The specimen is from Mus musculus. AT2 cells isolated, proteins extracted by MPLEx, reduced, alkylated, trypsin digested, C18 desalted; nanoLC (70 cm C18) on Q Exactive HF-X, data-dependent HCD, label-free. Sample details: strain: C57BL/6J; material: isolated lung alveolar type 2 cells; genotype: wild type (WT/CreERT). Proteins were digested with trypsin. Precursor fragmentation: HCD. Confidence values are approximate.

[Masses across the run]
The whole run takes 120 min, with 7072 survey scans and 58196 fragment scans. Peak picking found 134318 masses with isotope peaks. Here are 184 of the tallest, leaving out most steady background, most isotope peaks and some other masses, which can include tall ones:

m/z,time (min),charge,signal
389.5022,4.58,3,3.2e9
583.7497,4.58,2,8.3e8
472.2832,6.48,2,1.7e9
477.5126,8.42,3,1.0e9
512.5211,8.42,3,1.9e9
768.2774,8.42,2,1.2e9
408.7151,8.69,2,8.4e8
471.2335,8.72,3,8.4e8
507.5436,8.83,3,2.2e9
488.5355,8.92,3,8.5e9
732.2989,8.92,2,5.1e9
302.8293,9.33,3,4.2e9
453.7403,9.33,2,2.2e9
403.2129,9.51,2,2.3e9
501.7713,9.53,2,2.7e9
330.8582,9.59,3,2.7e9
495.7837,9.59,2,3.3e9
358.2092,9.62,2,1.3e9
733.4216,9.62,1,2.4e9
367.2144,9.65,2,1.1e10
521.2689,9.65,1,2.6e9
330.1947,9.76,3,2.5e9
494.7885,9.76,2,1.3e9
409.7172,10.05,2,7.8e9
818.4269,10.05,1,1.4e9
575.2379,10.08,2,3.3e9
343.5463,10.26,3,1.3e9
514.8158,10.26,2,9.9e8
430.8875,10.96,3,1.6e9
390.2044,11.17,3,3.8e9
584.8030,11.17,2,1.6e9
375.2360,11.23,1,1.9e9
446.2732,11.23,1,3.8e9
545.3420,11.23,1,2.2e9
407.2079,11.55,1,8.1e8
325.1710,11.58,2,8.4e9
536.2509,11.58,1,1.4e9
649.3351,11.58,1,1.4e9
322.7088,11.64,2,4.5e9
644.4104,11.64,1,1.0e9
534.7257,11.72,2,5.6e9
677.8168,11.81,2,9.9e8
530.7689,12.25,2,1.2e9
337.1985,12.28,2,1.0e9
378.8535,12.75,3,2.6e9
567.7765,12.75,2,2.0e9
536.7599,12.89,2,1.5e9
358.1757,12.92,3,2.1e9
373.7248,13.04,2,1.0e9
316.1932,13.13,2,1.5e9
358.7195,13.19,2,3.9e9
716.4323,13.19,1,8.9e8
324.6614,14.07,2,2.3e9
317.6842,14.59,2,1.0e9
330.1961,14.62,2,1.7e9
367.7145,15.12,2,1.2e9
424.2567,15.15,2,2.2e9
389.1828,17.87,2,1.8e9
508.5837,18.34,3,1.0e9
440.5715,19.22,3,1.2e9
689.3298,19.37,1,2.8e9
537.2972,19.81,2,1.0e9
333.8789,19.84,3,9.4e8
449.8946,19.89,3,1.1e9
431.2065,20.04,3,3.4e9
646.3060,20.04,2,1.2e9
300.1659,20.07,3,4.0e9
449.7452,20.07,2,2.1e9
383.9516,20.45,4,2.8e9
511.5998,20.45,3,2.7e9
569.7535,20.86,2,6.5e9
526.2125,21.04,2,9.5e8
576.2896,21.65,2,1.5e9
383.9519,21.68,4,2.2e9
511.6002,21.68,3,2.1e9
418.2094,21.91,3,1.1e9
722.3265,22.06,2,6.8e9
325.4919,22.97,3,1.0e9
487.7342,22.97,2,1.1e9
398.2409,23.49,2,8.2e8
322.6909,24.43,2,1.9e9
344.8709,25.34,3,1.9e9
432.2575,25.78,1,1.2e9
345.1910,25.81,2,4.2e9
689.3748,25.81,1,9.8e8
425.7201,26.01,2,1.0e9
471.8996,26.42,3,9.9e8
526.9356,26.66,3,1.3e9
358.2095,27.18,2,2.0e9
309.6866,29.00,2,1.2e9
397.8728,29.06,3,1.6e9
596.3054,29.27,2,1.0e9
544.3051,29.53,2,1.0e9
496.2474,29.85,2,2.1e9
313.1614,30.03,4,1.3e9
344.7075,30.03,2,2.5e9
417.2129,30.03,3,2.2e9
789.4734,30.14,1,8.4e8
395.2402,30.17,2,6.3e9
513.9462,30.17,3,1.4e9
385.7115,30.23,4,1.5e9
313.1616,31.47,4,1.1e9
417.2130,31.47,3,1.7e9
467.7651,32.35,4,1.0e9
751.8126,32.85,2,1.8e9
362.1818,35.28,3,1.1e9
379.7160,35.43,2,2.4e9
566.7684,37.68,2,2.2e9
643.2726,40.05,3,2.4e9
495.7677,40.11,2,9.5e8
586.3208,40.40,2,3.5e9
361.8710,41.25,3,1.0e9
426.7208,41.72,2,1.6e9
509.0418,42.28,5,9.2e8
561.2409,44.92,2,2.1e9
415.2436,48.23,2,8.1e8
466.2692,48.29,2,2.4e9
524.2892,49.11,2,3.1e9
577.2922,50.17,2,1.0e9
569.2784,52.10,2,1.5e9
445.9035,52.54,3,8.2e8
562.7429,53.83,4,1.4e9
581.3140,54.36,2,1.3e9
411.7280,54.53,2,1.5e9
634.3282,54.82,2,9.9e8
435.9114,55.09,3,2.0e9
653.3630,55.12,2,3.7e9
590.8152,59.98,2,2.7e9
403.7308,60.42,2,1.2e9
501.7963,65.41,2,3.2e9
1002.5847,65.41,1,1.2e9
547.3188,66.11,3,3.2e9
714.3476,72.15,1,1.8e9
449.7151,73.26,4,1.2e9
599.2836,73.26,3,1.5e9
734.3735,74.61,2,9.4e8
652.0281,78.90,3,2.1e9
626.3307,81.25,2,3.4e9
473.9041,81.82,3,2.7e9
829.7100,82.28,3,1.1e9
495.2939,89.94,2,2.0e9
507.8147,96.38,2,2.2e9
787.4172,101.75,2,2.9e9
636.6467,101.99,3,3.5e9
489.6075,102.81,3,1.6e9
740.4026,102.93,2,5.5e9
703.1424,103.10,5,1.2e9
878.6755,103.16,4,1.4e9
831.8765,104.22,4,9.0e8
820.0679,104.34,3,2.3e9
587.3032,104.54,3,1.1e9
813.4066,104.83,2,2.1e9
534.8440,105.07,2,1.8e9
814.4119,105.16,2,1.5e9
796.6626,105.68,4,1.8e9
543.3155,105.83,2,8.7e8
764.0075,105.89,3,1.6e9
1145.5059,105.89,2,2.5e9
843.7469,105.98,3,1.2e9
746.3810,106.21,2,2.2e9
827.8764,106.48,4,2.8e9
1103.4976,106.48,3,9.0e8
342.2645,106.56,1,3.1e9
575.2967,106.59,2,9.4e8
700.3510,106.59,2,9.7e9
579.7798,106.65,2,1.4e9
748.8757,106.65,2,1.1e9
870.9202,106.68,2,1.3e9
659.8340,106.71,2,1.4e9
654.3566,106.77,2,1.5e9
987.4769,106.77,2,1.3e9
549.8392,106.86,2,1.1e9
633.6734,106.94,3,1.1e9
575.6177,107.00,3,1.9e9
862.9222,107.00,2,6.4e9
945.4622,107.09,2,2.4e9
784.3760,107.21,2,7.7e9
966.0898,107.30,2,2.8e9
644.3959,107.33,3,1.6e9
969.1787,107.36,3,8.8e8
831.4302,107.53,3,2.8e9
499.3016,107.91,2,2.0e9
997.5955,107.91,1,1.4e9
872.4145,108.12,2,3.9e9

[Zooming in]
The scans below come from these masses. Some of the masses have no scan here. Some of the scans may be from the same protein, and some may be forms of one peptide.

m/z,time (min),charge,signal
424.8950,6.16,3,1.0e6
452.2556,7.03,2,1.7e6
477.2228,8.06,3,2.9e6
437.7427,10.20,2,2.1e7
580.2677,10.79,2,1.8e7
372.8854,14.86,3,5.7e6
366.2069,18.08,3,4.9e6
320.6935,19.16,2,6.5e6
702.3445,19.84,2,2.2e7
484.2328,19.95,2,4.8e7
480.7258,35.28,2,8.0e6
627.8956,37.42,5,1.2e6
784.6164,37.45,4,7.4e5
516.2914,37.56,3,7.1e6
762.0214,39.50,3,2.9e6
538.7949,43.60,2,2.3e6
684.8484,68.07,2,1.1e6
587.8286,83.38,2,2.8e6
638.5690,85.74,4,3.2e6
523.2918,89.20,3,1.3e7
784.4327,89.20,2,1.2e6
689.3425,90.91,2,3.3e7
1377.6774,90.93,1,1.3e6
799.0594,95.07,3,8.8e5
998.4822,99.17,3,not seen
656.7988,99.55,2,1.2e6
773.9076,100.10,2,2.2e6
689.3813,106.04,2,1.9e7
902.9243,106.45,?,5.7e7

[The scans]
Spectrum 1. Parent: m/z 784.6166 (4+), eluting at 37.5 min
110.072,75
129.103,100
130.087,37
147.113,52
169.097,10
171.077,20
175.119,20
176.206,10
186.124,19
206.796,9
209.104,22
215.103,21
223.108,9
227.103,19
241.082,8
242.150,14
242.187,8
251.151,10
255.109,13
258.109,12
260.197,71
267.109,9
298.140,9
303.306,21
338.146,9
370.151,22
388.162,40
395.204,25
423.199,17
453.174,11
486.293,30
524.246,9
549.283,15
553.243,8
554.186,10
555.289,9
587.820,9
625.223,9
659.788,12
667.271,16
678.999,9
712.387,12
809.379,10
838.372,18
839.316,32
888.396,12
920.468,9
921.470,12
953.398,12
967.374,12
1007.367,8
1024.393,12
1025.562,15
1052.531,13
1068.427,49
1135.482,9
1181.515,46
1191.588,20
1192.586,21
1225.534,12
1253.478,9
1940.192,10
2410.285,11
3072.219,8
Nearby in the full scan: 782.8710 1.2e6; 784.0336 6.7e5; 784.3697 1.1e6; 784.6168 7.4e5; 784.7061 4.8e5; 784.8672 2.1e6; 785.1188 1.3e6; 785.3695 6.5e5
Match: VDAHEN(+0.98)GDQGKLQEETGEEEARPEPELK, 90%
Protein: Chloride intracellular channel protein 6 (Clic6, Q8BHB9)
Labelled peaks: 129.103 y1-H2O, 110.072 immonium H, 260.197 y2, 147.113 y1, 130.087 y1-NH3, 839.316 b8, 486.293 y4, 395.204 a4, 215.103 b2, 423.199 b4, 667.271 b6, 967.374 b9, 1024.393 b10, 712.387 y6, 453.174 internal DAHE, 338.146 internal AHE, 1007.367 b10-NH3, 242.187 y2-H2O

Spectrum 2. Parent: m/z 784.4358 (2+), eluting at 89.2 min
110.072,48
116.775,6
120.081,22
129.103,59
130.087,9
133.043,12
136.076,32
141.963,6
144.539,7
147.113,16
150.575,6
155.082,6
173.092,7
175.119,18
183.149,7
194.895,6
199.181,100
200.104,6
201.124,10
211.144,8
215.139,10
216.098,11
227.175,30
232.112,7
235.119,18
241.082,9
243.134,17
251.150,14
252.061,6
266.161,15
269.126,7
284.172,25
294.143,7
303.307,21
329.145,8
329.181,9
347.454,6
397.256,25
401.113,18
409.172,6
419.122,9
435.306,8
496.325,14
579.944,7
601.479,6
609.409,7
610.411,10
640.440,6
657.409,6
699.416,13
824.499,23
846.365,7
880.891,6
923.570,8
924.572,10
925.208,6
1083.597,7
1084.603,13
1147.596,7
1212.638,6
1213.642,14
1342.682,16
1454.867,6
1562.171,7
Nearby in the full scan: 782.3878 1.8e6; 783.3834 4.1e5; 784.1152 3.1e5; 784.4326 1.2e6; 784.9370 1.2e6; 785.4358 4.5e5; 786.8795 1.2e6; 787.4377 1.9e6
Match: LIEEC(+57.02)VSQIVLHK, 99%
Protein: Protein diaphanous homolog 1 (Diaph1, O08808)
Labelled peaks: 199.181 a2, 129.103 y1-H2O, 110.072 immonium H, 227.175 b2, 284.172 y2, 397.256 y3, 824.499 y7, 401.113 internal EEC(+57.02)-H2O, 147.113 y1, 266.161 y2-H2O, 496.325 y4, 133.043 immonium C(cam), 419.122 internal EEC(+57.02), 130.087 y1-NH3, 329.181 internal SQI, 923.570 y8, 609.409 y5, 1083.597 y9, 1212.638 y10

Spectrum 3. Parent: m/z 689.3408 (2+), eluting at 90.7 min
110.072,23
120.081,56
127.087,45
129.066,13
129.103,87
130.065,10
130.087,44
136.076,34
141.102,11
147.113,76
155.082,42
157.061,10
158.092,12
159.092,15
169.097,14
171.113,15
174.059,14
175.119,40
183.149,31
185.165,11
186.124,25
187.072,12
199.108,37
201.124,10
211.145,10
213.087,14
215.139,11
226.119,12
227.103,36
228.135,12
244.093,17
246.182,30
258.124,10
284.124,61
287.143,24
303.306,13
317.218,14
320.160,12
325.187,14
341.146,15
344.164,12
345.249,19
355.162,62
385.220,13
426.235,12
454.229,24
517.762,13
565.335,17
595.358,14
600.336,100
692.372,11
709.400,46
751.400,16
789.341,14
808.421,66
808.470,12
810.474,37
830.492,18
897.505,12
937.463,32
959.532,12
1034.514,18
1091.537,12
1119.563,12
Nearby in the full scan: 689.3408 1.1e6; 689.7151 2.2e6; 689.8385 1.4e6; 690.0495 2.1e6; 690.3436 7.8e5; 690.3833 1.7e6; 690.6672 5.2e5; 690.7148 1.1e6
Match: (+42.01)-MLGPEGGEGYVVK, 99%
Protein: Heterogeneous nuclear ribonucleoprotein F (Hnrnpf, Q9Z2X1)
Labelled peaks: 129.103 y1-H2O, 147.113 y1, 808.421 y8, 284.124 internal GPE, 130.087 y1-NH3, 136.076 immonium Y, 937.463 y9, 246.182 y2, 287.143 b2, 345.249 y3, 1034.514 y10, 565.335 y5, 244.093 internal EGG, 751.400 y7, 341.146 internal GPEG, 174.059 b1, 517.762 y10++, 344.164 b3, 320.160 internal GYV, 1091.537 y11
Likely interfering peptide: GAGKAPLNVQFSSPLPGEAVK [z=3] - 129.066 b2, 317.218 y3, 385.220 b5, 595.358 b7, 600.336 y6, 709.400 b8, 808.470 b9, 810.474 y8, 897.505 y9

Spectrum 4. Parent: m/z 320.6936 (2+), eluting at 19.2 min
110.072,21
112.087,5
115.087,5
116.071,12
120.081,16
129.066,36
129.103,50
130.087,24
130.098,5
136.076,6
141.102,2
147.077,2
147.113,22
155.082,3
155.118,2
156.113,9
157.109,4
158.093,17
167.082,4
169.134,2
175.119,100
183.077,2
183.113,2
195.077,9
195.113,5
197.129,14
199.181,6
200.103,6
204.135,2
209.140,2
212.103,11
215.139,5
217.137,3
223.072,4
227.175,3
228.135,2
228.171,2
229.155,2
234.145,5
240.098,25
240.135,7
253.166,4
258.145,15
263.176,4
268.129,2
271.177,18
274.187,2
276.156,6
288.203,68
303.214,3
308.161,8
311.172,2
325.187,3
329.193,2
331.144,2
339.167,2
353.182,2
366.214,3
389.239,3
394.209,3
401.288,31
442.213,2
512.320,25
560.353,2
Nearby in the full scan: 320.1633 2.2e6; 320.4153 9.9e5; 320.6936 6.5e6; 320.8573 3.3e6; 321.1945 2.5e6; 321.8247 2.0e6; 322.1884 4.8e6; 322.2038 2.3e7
Match: none found

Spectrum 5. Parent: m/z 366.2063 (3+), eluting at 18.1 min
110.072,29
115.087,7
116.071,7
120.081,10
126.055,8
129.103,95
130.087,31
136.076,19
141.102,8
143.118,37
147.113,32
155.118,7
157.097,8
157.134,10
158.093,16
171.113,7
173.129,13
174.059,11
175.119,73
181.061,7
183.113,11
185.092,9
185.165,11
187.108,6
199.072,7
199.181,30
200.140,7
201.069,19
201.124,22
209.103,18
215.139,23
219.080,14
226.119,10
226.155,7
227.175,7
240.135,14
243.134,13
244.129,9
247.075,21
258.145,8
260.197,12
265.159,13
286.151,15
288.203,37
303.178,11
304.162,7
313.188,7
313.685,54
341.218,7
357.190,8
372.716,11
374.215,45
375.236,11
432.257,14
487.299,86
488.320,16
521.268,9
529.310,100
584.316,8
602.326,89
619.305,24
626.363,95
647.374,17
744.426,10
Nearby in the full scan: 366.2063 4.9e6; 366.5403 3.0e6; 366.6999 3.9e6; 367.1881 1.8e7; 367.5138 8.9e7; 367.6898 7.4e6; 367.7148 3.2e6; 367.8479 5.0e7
Match: LLEDPPKER, 99%
Protein: Glutamate rich 3 (Erich3, F6QRE9)
Labelled peaks: 529.310 y4, 626.363 y5, 175.119 y1, 313.685 y5++, 199.181 a2, 158.093 y1-NH3, 286.151 y2-H2O, 432.257 y3, 265.159 y4++, 304.162 y2, 227.175 b2

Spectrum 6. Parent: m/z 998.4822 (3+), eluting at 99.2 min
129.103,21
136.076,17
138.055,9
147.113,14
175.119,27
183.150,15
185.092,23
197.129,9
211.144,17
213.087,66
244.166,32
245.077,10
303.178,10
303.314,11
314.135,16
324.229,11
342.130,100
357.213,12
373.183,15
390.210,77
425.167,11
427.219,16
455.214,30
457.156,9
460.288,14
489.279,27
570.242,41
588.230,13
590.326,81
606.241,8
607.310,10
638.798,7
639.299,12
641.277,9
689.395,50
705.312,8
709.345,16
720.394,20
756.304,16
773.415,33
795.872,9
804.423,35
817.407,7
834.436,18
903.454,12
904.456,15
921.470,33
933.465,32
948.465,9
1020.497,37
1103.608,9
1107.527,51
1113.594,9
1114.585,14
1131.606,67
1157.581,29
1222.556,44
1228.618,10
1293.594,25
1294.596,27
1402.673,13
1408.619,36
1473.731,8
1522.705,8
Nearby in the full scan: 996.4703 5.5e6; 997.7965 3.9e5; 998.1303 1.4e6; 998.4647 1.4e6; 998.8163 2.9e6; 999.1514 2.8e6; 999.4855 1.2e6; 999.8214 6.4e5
Match: KLDSYLNSPLPDEIDADSSEDVTVSQR, 99%
Protein: Chloride intracellular channel protein 6 (Clic6, Q8BHB9)
Labelled peaks: 342.130 internal PDE, 590.326 y5, 390.210 y3, 1131.606 b10, 213.087 internal PD, 1107.527 y10, 689.395 y6, 1222.556 y11, 570.242 internal PDEID, 1020.497 y9, 1408.619 y13, 804.423 y7, 921.470 b8, 933.465 y8, 455.214 internal LPDE, 1294.596 y12 iso1, 489.279 y4, 175.119 y1, 1293.594 y12, 185.092 internal SP, 720.394 b6, 834.436 b7, 211.144 internal PL, 136.076 immonium Y, 427.219 b4-NH3, 373.183 y3-NH3, 183.150 internal PL-CO, 1114.585 b10-NH3, 357.213 b3, 903.454 b8-H2O, 245.077 internal DE, 303.178 y2, 607.310 b5, 1113.594 b10-H2O, 1103.608 a10, 641.277 internal PDEIDA, 817.407 b7-NH3

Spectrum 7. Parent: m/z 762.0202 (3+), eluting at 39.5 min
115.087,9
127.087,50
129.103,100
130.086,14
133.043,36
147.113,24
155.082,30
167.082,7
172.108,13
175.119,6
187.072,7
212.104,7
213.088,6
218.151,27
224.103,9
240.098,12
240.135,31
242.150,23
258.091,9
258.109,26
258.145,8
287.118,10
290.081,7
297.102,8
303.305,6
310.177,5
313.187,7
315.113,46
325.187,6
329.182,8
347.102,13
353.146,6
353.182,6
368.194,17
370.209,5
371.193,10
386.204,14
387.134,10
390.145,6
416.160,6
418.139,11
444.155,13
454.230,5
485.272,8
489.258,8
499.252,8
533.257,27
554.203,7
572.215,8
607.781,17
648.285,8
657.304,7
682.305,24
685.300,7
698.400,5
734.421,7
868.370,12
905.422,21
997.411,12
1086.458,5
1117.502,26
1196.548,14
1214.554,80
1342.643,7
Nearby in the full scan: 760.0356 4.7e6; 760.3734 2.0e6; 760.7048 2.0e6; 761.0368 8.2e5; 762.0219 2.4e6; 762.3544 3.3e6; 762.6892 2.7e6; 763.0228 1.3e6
Match: GPC(+57.02)EGAIQEKPPDGSLDGEEAK, 99%
Protein: Chloride intracellular channel protein 6 (Clic6, Q8BHB9)
Labelled peaks: 129.103 y1-H2O, 1214.554 y12, 127.087 a2, 315.113 b3, 133.043 immonium C(cam), 240.135 internal EK-H2O, 155.082 b2, 218.151 y2, 533.257 y5, 258.109 internal QE, 1117.502 y11, 147.113 y1, 242.150 internal IQ, 905.422 y9, 607.781 y12++, 368.194 internal QEK-H2O, 130.086 y1-NH3, 386.204 internal QEK, 1196.548 y12-H2O, 444.155 b4, 347.102 internal C(+57.02)EG, 240.098 internal QE-H2O, 418.139 internal C(+57.02)EGA, 371.193 internal IQE, 387.134 internal PC(+57.02)E, 287.118 a3, 258.091 internal PC(+57.02), 297.102 b3-H2O, 648.285 y6, 329.182 y3-H2O, 258.145 internal EK, 572.215 b6, 554.203 b6-H2O, 1342.643 y13, 290.081 internal C(+57.02)E, 685.300 b7, 187.072 internal EG, 313.187 internal AIQ, 657.304 a7, 353.182 internal IQE-H2O, 213.088 internal PD, 416.160 a4, 370.209 internal GAIQ

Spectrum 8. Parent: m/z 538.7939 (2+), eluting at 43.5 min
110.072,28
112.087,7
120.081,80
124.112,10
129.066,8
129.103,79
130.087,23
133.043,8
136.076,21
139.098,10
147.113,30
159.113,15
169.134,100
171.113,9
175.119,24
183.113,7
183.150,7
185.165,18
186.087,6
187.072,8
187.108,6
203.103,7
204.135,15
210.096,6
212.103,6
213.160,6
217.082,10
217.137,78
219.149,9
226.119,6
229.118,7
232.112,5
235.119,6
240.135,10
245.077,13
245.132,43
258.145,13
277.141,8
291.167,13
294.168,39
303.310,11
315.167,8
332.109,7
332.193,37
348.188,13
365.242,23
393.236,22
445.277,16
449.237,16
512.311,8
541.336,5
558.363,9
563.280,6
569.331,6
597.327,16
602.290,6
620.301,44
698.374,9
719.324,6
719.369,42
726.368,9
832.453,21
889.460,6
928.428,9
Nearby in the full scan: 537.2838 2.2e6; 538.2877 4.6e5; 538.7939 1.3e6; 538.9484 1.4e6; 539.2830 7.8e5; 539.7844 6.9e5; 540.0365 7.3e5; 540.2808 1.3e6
Match: LMIVGNTGSGK, 99%
Protein: Leucine-rich repeat serine/threonine-protein kinase 2 (Lrrk2, Q5S006)
Labelled peaks: 129.103 y1-H2O, 217.137 a2, 620.301 y7, 245.132 b2, 719.369 y8, 147.113 y1, 130.087 y1-NH3, 832.453 y9, 449.237 y5, 204.135 y2, 348.188 y4, 291.167 y3, 602.290 y7-H2O, 563.280 y6, 187.108 y2-NH3
Likely interfering peptide: RHVFGESDELIGQK [z=3] - 294.168 b2, 332.193 y3, 393.236 b3, 445.277 y4, 558.363 y5, 597.327 b5, 726.368 b6, 889.460 y8, 928.428 b8

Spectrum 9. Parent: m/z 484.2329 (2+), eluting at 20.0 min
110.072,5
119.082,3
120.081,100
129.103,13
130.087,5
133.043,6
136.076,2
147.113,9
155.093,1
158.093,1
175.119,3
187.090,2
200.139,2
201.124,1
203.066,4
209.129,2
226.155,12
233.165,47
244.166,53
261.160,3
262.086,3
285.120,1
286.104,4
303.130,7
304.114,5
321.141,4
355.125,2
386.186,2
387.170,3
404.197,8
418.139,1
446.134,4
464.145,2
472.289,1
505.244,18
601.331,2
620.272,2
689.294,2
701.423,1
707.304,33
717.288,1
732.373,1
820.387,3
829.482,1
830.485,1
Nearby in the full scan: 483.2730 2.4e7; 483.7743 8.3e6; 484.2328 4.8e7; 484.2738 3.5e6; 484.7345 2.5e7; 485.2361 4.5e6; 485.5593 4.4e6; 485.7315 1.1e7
Match: FISDTC(+57.02)PK, 99%
Protein: CD9 antigen (Cd9, P40240)
Labelled peaks: 120.081 immonium F, 244.166 y2, 233.165 a2, 707.304 y6, 505.244 y4, 129.103 y1-H2O, 226.155 y2-H2O, 147.113 y1, 404.197 y3, 133.043 immonium C(cam), 304.114 internal SDT, 130.087 y1-NH3, 286.104 internal SDT-H2O, 203.066 internal SD, 820.387 y7, 262.086 internal TC(+57.02), 387.170 y3-NH3, 261.160 b2, 620.272 y5, 689.294 y6-H2O, 464.145 internal SDTC(+57.02), 386.186 y3-H2O, 201.124 internal IS

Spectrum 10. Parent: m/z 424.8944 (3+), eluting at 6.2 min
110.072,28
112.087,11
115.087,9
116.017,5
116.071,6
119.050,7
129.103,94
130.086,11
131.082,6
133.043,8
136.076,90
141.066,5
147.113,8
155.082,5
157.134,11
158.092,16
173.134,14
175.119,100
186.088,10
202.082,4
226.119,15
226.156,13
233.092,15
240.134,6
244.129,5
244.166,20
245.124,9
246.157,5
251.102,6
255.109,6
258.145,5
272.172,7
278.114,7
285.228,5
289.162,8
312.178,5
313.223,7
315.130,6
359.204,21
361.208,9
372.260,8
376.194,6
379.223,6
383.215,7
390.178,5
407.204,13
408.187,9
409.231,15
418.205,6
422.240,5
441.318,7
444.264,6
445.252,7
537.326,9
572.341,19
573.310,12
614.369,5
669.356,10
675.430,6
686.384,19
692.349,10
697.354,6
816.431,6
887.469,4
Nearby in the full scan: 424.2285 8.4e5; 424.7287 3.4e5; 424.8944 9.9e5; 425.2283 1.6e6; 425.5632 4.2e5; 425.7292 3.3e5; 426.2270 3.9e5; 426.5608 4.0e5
Match: LANSADKQQAAR, 99%
Protein: Transmembrane and coiled-coil domains protein 1 (Tmcc1, Q69ZZ6)
Labelled peaks: 175.119 y1, 158.092 y1-NH3, 573.310 y5, 157.134 a2, 112.087 immonium R-NH3, 445.252 y4, 816.431 y7, 246.157 y2, 887.469 y8

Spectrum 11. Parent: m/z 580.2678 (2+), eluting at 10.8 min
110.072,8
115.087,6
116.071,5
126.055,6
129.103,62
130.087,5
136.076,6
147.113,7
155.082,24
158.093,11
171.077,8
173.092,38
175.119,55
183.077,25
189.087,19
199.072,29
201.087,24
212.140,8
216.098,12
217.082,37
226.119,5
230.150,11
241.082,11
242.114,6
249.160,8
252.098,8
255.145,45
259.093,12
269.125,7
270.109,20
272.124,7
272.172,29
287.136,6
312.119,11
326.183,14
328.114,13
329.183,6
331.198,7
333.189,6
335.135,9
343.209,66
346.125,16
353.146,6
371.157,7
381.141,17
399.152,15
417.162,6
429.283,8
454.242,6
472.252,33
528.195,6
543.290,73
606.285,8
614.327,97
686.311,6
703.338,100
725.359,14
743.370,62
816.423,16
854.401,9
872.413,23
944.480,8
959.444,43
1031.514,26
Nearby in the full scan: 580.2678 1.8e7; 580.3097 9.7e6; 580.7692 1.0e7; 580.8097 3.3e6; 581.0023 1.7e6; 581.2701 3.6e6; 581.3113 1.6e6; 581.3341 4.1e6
Match: EASEEAAEAPR, 99%
Protein: Chloride intracellular channel protein 6 (Clic6, Q8BHB9)
Labelled peaks: 614.327 y6, 543.290 y5, 343.209 y3, 743.370 y7, 175.119 y1, 255.145 y2-NH3, 959.444 y9, 173.092 a2, 217.082 internal SE, 472.252 y4, 272.172 y2, 199.072 internal SE-H2O, 183.077 b2-H2O, 201.087 b2, 872.413 y8, 270.109 b3-H2O, 189.087 internal SE-CO, 346.125 internal SEE, 399.152 b4-H2O, 725.359 y7-H2O, 326.183 y3-NH3, 328.114 internal SEE-H2O, 259.093 internal EE, 158.093 y1-NH3, 241.082 internal EE-H2O, 854.401 y8-H2O, 272.124 internal EAA, 454.242 y4-H2O, 528.195 b5-H2O, 417.162 b4

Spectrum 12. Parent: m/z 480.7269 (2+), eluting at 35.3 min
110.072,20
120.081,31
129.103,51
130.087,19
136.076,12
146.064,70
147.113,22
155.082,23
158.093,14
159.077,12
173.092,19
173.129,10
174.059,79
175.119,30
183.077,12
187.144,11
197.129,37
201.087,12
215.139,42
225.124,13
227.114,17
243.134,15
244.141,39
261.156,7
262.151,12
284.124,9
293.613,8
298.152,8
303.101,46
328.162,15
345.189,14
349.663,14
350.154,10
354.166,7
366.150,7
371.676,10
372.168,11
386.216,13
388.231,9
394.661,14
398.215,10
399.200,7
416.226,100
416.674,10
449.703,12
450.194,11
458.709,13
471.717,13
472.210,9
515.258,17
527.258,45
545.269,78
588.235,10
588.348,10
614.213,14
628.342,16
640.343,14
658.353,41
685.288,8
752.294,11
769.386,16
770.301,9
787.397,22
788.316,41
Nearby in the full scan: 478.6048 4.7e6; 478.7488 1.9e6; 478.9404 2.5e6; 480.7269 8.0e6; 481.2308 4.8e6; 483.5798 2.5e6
Match: (+42.01)-MELEPSGR, 99%
Protein: Potassium channel, subfamily K, member 15 (Kcnk15, B2RVL1)
Labelled peaks: 416.226 y4, 174.059 b1, 545.269 y5, 146.064 a1, 303.101 b2, 527.258 y5-H2O, 215.139 internal EL-CO, 658.353 y6, 175.119 y1, 787.397 y7, 769.386 y7-H2O, 243.134 internal EL, 158.093 y1-NH3, 640.343 y6-H2O, 225.124 internal EL-H2O, 471.717 p-H2O++, 398.215 y4-H2O, 472.210 p-NH3++, 399.200 y4-NH3

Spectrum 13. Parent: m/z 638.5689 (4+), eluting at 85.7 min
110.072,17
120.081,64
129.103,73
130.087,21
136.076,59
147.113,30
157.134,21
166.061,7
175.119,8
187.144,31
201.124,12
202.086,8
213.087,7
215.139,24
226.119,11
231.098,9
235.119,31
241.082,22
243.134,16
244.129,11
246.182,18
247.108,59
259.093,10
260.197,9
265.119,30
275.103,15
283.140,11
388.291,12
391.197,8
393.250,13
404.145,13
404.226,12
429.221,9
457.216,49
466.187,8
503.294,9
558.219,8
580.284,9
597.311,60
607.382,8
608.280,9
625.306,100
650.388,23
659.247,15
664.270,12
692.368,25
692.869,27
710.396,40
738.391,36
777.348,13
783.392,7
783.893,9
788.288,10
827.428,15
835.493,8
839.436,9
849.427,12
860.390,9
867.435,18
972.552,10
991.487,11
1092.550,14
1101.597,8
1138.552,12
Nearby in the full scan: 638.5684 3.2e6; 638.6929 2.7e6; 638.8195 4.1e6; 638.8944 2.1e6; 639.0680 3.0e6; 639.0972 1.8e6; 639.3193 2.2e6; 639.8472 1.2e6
Match: RENGPALEEGDPGQEHDITLFVK, 99%
Protein: Chloride intracellular channel protein 6 (Clic6, Q8BHB9)
Labelled peaks: 625.306 b6, 129.103 y1-H2O, 120.081 immonium F, 597.311 a6, 457.216 b4, 710.396 a7, 738.391 b7, 147.113 y1, 692.869 y12++ iso1, 692.368 y12++, 130.087 y1-NH3, 246.182 y2, 867.435 b8, 110.072 immonium H, 393.250 y3, 664.270 internal PGQEHD, 849.427 b8-H2O, 226.119 internal GPA, 283.140 internal PGQ, 972.552 y8, 839.436 a8, 608.280 b6-NH3, 429.221 a4, 1101.597 y9, 607.382 y5, 835.493 y7

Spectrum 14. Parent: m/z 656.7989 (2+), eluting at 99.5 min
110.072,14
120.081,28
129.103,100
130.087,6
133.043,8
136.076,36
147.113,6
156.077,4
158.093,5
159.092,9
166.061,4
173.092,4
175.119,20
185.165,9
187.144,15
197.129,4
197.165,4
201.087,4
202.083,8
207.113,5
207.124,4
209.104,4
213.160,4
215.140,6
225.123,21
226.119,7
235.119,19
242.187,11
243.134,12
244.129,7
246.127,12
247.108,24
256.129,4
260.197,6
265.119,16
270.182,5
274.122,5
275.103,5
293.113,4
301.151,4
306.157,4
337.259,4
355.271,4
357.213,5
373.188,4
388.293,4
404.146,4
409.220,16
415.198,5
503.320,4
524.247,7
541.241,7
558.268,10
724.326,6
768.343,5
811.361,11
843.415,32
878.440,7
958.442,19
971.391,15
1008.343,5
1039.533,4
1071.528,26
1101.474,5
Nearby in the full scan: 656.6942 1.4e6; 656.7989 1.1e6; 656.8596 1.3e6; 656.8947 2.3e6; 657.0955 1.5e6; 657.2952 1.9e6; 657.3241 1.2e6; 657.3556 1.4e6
Match: (+42.01)-SIVC(+57.02)SAEDSFR, 99%
Protein: Interferon-induced helicase C domain-containing protein 1 (Ifih1, Q8R5F7)
Labelled peaks: 120.081 immonium F, 225.123 b2-H2O, 175.119 y1, 409.220 y3, 971.391 y8, 243.134 b2, 811.361 y7, 133.043 immonium C(cam), 524.247 y4, 724.326 y6, 215.140 a2, 158.093 y1-NH3, 373.188 internal IVC(+57.02)

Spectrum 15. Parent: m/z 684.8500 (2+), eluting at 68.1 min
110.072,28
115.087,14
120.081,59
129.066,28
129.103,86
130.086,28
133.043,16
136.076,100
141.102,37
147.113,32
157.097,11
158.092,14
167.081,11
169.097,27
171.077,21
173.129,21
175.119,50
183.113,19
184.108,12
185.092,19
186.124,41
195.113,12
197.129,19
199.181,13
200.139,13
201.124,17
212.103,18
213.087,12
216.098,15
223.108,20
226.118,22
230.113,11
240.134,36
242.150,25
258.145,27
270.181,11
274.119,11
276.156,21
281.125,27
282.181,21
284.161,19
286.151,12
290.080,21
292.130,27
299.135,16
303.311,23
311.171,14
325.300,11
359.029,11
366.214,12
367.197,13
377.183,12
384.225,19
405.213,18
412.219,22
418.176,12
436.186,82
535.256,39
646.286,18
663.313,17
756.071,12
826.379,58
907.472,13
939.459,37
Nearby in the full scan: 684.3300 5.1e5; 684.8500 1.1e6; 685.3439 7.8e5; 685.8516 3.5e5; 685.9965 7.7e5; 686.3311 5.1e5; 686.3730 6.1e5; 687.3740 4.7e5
Match: GATSLIYQVC(+57.02)EK, 99%
Protein: Leucine-rich repeat serine/threonine-protein kinase 2 (Lrrk2, Q5S006)
Labelled peaks: 136.076 immonium Y, 129.103 y1-H2O, 436.186 y3, 826.379 y6, 535.256 y4, 939.459 y7, 147.113 y1, 129.066 b2, 130.086 y1-NH3, 258.145 y2-H2O, 412.219 b5-H2O, 276.156 y2, 212.103 b3-H2O, 646.286 y5-NH3, 405.213 internal IYQ, 663.313 y5, 299.135 b4-H2O, 133.043 immonium C(cam), 418.176 y3-H2O, 230.113 b3

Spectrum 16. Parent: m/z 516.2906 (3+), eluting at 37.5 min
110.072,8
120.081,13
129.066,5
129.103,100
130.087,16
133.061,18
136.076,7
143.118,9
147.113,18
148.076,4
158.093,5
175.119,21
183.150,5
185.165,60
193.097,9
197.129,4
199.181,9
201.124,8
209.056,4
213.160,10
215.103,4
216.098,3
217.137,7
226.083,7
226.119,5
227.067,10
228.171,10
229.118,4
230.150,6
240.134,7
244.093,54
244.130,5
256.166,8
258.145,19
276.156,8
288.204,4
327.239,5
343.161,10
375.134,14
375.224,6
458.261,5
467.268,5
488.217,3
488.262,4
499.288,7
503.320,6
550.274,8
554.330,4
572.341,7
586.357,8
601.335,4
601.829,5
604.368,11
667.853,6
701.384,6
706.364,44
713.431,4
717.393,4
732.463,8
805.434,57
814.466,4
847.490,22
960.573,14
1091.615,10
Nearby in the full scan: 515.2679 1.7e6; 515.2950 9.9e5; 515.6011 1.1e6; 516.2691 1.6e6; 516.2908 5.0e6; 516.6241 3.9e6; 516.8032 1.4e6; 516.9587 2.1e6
Match: LVDQMIDKTKVEK, 99%
Protein: Protein diaphanous homolog 1 (Diaph1, O08808)
Labelled peaks: 129.103 y1-H2O, 185.165 a2, 847.490 y7, 258.145 y2-H2O, 147.113 y1, 130.087 y1-NH3, 960.573 y8, 375.134 internal DQM, 604.368 y5, 343.161 internal VDQ, 1091.615 y9, 213.160 b2, 732.463 y6, 276.156 y2, 586.357 y5-H2O, 667.853 y11++, 375.224 y3, 503.320 y4, 601.829 y10-NH3++, 458.261 internal IDKT, 717.393 y12++, 601.335 y10-H2O++, 488.217 internal DQMI

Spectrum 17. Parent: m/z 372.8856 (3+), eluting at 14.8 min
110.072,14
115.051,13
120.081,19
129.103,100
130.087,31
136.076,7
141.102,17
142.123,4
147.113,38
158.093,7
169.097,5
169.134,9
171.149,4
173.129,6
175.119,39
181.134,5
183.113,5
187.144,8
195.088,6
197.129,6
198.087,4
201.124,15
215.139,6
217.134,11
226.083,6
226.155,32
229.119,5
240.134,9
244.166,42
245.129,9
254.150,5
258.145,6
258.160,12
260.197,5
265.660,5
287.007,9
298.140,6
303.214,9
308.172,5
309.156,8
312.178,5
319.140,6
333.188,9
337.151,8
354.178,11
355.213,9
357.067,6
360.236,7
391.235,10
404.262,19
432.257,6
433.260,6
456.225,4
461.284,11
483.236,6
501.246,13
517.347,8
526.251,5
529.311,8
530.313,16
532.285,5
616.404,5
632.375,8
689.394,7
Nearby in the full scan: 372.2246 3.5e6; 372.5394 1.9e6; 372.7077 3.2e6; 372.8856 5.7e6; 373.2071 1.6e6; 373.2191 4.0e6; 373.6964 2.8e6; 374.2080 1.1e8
Match: KADIDLTK(+57.02)R, 25%; K(+57.02)ADIDLTKR, 15%; KADID(+57.02)LTKR, 10%; KAD(+57.02)IDLTKR, 5%
These differ only in where the modification sits.
Protein: Small ribosomal subunit protein uS13 (Rps18, P62270), if the peptide is right
Labelled peaks (top candidate): 175.119 y1, 461.284 y3, 158.093 y1-NH3, 689.394 y5, 360.236 y2, 298.140 b3-NH3, 183.113 b2-NH3, 526.251 b5-NH3

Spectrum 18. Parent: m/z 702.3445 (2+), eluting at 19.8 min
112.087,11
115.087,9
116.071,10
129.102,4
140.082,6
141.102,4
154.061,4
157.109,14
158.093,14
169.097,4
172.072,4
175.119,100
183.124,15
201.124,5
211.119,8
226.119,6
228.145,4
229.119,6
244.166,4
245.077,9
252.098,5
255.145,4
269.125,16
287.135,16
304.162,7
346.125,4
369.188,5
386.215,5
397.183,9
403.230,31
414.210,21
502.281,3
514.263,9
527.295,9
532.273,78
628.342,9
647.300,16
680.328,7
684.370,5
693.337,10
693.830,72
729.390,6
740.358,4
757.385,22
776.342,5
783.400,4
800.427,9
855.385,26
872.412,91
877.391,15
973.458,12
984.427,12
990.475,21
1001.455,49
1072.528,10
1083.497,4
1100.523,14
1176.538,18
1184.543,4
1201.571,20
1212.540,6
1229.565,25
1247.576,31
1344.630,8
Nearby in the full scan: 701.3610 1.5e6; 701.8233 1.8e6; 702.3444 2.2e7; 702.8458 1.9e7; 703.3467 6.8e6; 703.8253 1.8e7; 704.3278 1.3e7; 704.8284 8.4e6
Match: RAGELTEDEVER, 99%
Protein: Small ribosomal subunit protein uS13 (Rps18, P62270)
Labelled peaks: 175.119 y1, 872.412 b8, 532.273 y4, 693.830 p-NH3++, 1001.455 b9, 403.230 y3, 1247.576 y11, 855.385 b8-NH3, 1229.565 b11, 757.385 b7, 414.210 b4, 990.475 y8, 1201.571 a11, 1176.538 y10, 287.135 y2-NH3, 647.300 y5, 877.391 y7, 158.093 y1-NH3, 157.109 y1-H2O, 1100.523 b10, 984.427 b9-NH3, 973.458 a9, 112.087 immonium R-NH3, 1072.528 a10, 693.337 p-H2O++, 527.295 b5, 514.263 y4-H2O, 397.183 b4-NH3, 628.342 b6, 245.077 internal ED, 211.119 b2-NH3, 304.162 y2, 729.390 a7, 1212.540 b11-NH3, 229.119 internal EV, 386.215 a4, 776.342 y6, 201.124 internal EV-CO, 740.358 b7-NH3, 228.145 b2, 346.125 internal TED, 1083.497 b10-NH3

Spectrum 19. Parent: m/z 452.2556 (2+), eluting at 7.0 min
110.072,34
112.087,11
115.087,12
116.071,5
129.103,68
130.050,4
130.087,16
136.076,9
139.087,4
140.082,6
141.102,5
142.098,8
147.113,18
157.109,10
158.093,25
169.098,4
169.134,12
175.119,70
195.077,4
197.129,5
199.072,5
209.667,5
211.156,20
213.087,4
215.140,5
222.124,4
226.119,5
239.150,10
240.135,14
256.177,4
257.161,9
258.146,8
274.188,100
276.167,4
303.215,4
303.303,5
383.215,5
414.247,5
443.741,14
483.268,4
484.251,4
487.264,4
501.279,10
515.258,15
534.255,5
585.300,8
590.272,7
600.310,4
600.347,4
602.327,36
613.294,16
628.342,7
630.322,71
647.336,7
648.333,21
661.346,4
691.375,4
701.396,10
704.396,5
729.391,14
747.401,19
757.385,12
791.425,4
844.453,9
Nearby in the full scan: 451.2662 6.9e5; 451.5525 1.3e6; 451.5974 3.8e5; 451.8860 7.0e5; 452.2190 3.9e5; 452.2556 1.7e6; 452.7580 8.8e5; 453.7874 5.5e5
Match: RVASSEVR, 99%
Protein: Glutamate rich 3 (Erich3, F6QRE9)
Labelled peaks: 274.188 y2, 630.322 b6, 175.119 y1, 602.327 a6, 158.093 y1-NH3, 648.333 y6, 747.401 y7, 613.294 b6-NH3, 240.135 internal VAS-H2O, 443.741 p-NH3++, 729.391 b7, 112.087 immonium R-NH3, 239.150 b2-NH3, 701.396 a7, 157.109 y1-H2O, 501.279 b5, 257.161 y2-NH3, 258.146 internal VAS, 414.247 b4, 483.268 b5-H2O, 256.177 b2, 484.251 b5-NH3

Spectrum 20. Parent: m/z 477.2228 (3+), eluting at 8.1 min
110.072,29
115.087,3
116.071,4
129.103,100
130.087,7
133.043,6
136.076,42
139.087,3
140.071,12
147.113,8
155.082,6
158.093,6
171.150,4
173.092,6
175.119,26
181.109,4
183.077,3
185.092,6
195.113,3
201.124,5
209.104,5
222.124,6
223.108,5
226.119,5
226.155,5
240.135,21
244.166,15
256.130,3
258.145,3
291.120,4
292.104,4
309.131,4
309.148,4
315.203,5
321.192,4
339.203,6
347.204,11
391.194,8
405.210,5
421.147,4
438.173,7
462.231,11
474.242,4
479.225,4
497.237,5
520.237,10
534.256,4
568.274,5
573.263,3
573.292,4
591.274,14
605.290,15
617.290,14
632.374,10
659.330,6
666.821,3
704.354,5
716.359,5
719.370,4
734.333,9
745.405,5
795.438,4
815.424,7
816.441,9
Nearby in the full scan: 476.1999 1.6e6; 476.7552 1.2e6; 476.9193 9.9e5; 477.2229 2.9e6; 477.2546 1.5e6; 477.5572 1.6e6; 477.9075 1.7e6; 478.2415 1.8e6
Match: GNHELC(+57.02)KEDTAR, 99%
Protein: Glutamate rich 3 (Erich3, F6QRE9)
Labelled peaks: 110.072 immonium H, 175.119 y1, 591.274 y5, 462.231 y4, 347.204 y3, 438.173 b4, 133.043 immonium C(cam), 158.093 y1-NH3, 223.108 y4-NH3++, 291.120 b3-H2O, 309.131 b3, 292.104 b3-NH3, 421.147 b4-NH3, 719.370 y6, 573.263 y5-H2O

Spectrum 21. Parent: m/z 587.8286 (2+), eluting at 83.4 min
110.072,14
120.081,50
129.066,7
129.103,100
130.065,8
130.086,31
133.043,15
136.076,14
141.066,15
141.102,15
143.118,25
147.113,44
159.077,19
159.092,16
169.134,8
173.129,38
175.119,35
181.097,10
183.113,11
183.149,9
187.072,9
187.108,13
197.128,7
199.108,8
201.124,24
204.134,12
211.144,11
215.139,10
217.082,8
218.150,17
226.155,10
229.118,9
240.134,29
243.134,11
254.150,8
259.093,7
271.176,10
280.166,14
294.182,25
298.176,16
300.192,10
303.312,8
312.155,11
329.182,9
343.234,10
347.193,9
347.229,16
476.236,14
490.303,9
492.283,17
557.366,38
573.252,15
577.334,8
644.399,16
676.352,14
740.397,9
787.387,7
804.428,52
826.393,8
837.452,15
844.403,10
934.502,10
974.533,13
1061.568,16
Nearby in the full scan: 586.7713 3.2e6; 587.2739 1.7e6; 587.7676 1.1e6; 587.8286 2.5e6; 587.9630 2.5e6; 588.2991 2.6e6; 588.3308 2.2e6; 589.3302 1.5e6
Match: ISGIC(+57.02)SPLSLK, 99%
Protein: Leucine-rich repeat serine/threonine-protein kinase 2 (Lrrk2, Q5S006)
Labelled peaks: 129.103 y1-H2O, 804.428 y7, 147.113 y1, 557.366 y5, 173.129 a2, 130.086 y1-NH3, 240.134 b3-H2O, 201.124 b2, 644.399 y6, 347.229 y3, 298.176 internal SPL, 1061.568 y10, 133.043 immonium C(cam), 280.166 internal SPL-H2O, 974.533 y9, 183.113 b2-H2O

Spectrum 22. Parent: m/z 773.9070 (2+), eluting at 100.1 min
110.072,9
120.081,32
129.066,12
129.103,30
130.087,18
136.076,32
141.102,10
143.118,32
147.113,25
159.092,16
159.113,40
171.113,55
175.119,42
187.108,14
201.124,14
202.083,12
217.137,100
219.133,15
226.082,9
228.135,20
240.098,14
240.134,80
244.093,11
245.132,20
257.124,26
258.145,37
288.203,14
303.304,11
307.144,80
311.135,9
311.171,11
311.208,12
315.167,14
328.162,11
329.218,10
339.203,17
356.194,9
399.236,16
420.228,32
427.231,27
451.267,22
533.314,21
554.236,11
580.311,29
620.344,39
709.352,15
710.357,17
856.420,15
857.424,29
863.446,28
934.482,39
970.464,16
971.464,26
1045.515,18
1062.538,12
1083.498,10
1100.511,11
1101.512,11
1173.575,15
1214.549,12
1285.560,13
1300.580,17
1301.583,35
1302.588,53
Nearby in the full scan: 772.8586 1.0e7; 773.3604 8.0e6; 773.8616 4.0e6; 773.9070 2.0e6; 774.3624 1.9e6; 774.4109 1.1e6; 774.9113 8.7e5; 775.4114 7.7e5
Match: VASVQQAGWSLLC(+57.02)K, 99%
Protein: Leucine-rich repeat serine/threonine-protein kinase 2 (Lrrk2, Q5S006)
Labelled peaks: 240.134 b3-H2O, 307.144 y2, 171.113 b2, 934.482 y8, 620.344 y5, 258.145 b3, 420.228 y3, 143.118 a2, 129.103 y1-H2O, 863.446 y7, 427.231 internal VQQA, 257.124 internal QAG, 147.113 y1, 533.314 y4, 130.087 y1-NH3, 1045.515 y9-NH3, 339.203 b4-H2O, 159.092 immonium W, 1173.575 y10-NH3, 315.167 internal SVQ, 1062.538 y9, 328.162 internal QQA, 356.194 internal VQQ
Likely interfering peptide: MLSNENFEEYLR [z=2] - 175.119 y1, 245.132 b2, 288.203 y2, 451.267 y3, 580.311 y4, 709.352 y5, 856.420 y6, 970.464 y7, 1300.580 y10

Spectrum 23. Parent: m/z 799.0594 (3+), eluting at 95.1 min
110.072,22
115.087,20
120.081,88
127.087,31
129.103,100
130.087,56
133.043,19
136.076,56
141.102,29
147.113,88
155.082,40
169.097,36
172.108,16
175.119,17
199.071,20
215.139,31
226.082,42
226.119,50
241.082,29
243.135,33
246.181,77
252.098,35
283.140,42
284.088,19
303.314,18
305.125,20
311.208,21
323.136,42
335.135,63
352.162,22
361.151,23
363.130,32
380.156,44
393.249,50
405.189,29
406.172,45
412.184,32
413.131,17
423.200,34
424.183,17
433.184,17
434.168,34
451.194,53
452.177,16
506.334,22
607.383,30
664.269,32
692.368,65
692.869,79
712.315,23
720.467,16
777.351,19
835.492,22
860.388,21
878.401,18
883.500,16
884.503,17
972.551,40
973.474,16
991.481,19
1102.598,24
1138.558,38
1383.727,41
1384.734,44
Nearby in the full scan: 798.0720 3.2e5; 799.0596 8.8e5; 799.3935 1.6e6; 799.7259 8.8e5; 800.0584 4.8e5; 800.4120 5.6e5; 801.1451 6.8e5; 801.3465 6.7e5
Relative to scan 13, the neutral mass is about 156.09 Da lighter. Shared peaks include scan 13's y1, y2, y3, y5, y7, y8 and y12++.
Match: ENGPALEEGDPGQEHDITLFVK, 90%
Protein: Chloride intracellular channel protein 6 (Clic6, Q8BHB9)
Labelled peaks: 129.103 y1-H2O, 147.113 y1, 120.081 immonium F, 692.869 y12++ iso1, 246.181 y2, 692.368 y12++, 130.087 y1-NH3, 451.194 b5-H2O, 393.249 y3, 226.119 internal GPA, 1384.734 y12 iso1, 380.156 b4-H2O, 283.140 internal PGQ, 226.082 b2-H2O, 1383.727 y12, 972.551 y8, 664.269 internal PGQEHD, 412.184 internal PGQE, 607.383 y5, 110.072 immonium H, 835.492 y7, 506.334 y4, 284.088 b3-NH3, 720.467 y6, 452.177 b5-NH3

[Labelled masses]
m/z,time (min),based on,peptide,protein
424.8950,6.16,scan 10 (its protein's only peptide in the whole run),LANSADKQQAAR,Tmcc1 (rests on one peptide)
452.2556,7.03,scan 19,RVASSEVR,Erich3
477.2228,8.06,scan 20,GNHELC(+57.02)KEDTAR,Erich3
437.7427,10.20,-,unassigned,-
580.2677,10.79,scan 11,EASEEAAEAPR,Clic6
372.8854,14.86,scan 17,KADIDLTK(+57.02)R (only a guess),"Rps18, if the peptide is right"
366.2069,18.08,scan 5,LLEDPPKER,Erich3
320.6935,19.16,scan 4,unassigned,-
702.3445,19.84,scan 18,RAGELTEDEVER,Rps18
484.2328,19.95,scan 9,FISDTC(+57.02)PK,Cd9
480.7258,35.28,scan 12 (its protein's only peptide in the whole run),(+42.01)-MELEPSGR,Kcnk15 (rests on one peptide)
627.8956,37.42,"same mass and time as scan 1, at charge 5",VDAHEN(+0.98)GDQGKLQEETGEEEARPEPELK,Clic6
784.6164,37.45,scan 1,VDAHEN(+0.98)GDQGKLQEETGEEEARPEPELK,Clic6
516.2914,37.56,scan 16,LVDQMIDKTKVEK,Diaph1
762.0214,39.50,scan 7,GPC(+57.02)EGAIQEKPPDGSLDGEEAK,Clic6
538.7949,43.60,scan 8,LMIVGNTGSGK,Lrrk2
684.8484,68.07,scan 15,GATSLIYQVC(+57.02)EK,Lrrk2
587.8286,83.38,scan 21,ISGIC(+57.02)SPLSLK,Lrrk2
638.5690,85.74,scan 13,RENGPALEEGDPGQEHDITLFVK,Clic6
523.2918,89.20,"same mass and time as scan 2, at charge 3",LIEEC(+57.02)VSQIVLHK,Diaph1
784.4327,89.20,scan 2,LIEEC(+57.02)VSQIVLHK,Diaph1
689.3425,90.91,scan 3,(+42.01)-MLGPEGGEGYVVK,Hnrnpf
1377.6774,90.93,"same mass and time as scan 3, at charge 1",(+42.01)-MLGPEGGEGYVVK,Hnrnpf
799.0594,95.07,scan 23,ENGPALEEGDPGQEHDITLFVK,Clic6
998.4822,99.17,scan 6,KLDSYLNSPLPDEIDADSSEDVTVSQR,Clic6
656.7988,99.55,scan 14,(+42.01)-SIVC(+57.02)SAEDSFR,Ifih1
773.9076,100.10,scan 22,VASVQQAGWSLLC(+57.02)K,Lrrk2
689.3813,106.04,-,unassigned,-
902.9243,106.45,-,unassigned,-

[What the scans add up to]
- Scans 1, 6, 7, 11, 13 and 23: 6 peptides of Chloride intracellular channel protein 6 (Clic6, Q8BHB9). These scans cover residues 38-48, 262-311, 346-368 and 494-520 of its 596 residues.
- Scans 2 and 16: 2 peptides of Protein diaphanous homolog 1 (Diaph1, O08808). These scans cover residues 424-436 and 455-467 of its 1255 residues.
- Scans 5, 19 and 20: 3 peptides of Glutamate rich 3 (Erich3, F6QRE9). These scans cover residues 685-692, 1198-1209 and 1320-1328 of its 1637 residues.
- Scans 8, 15, 21 and 22: 4 peptides of Leucine-rich repeat serine/threonine-protein kinase 2 (Lrrk2, Q5S006). These scans cover residues 76-89, 740-751, 1119-1129 and 1337-1347 of its 2527 residues.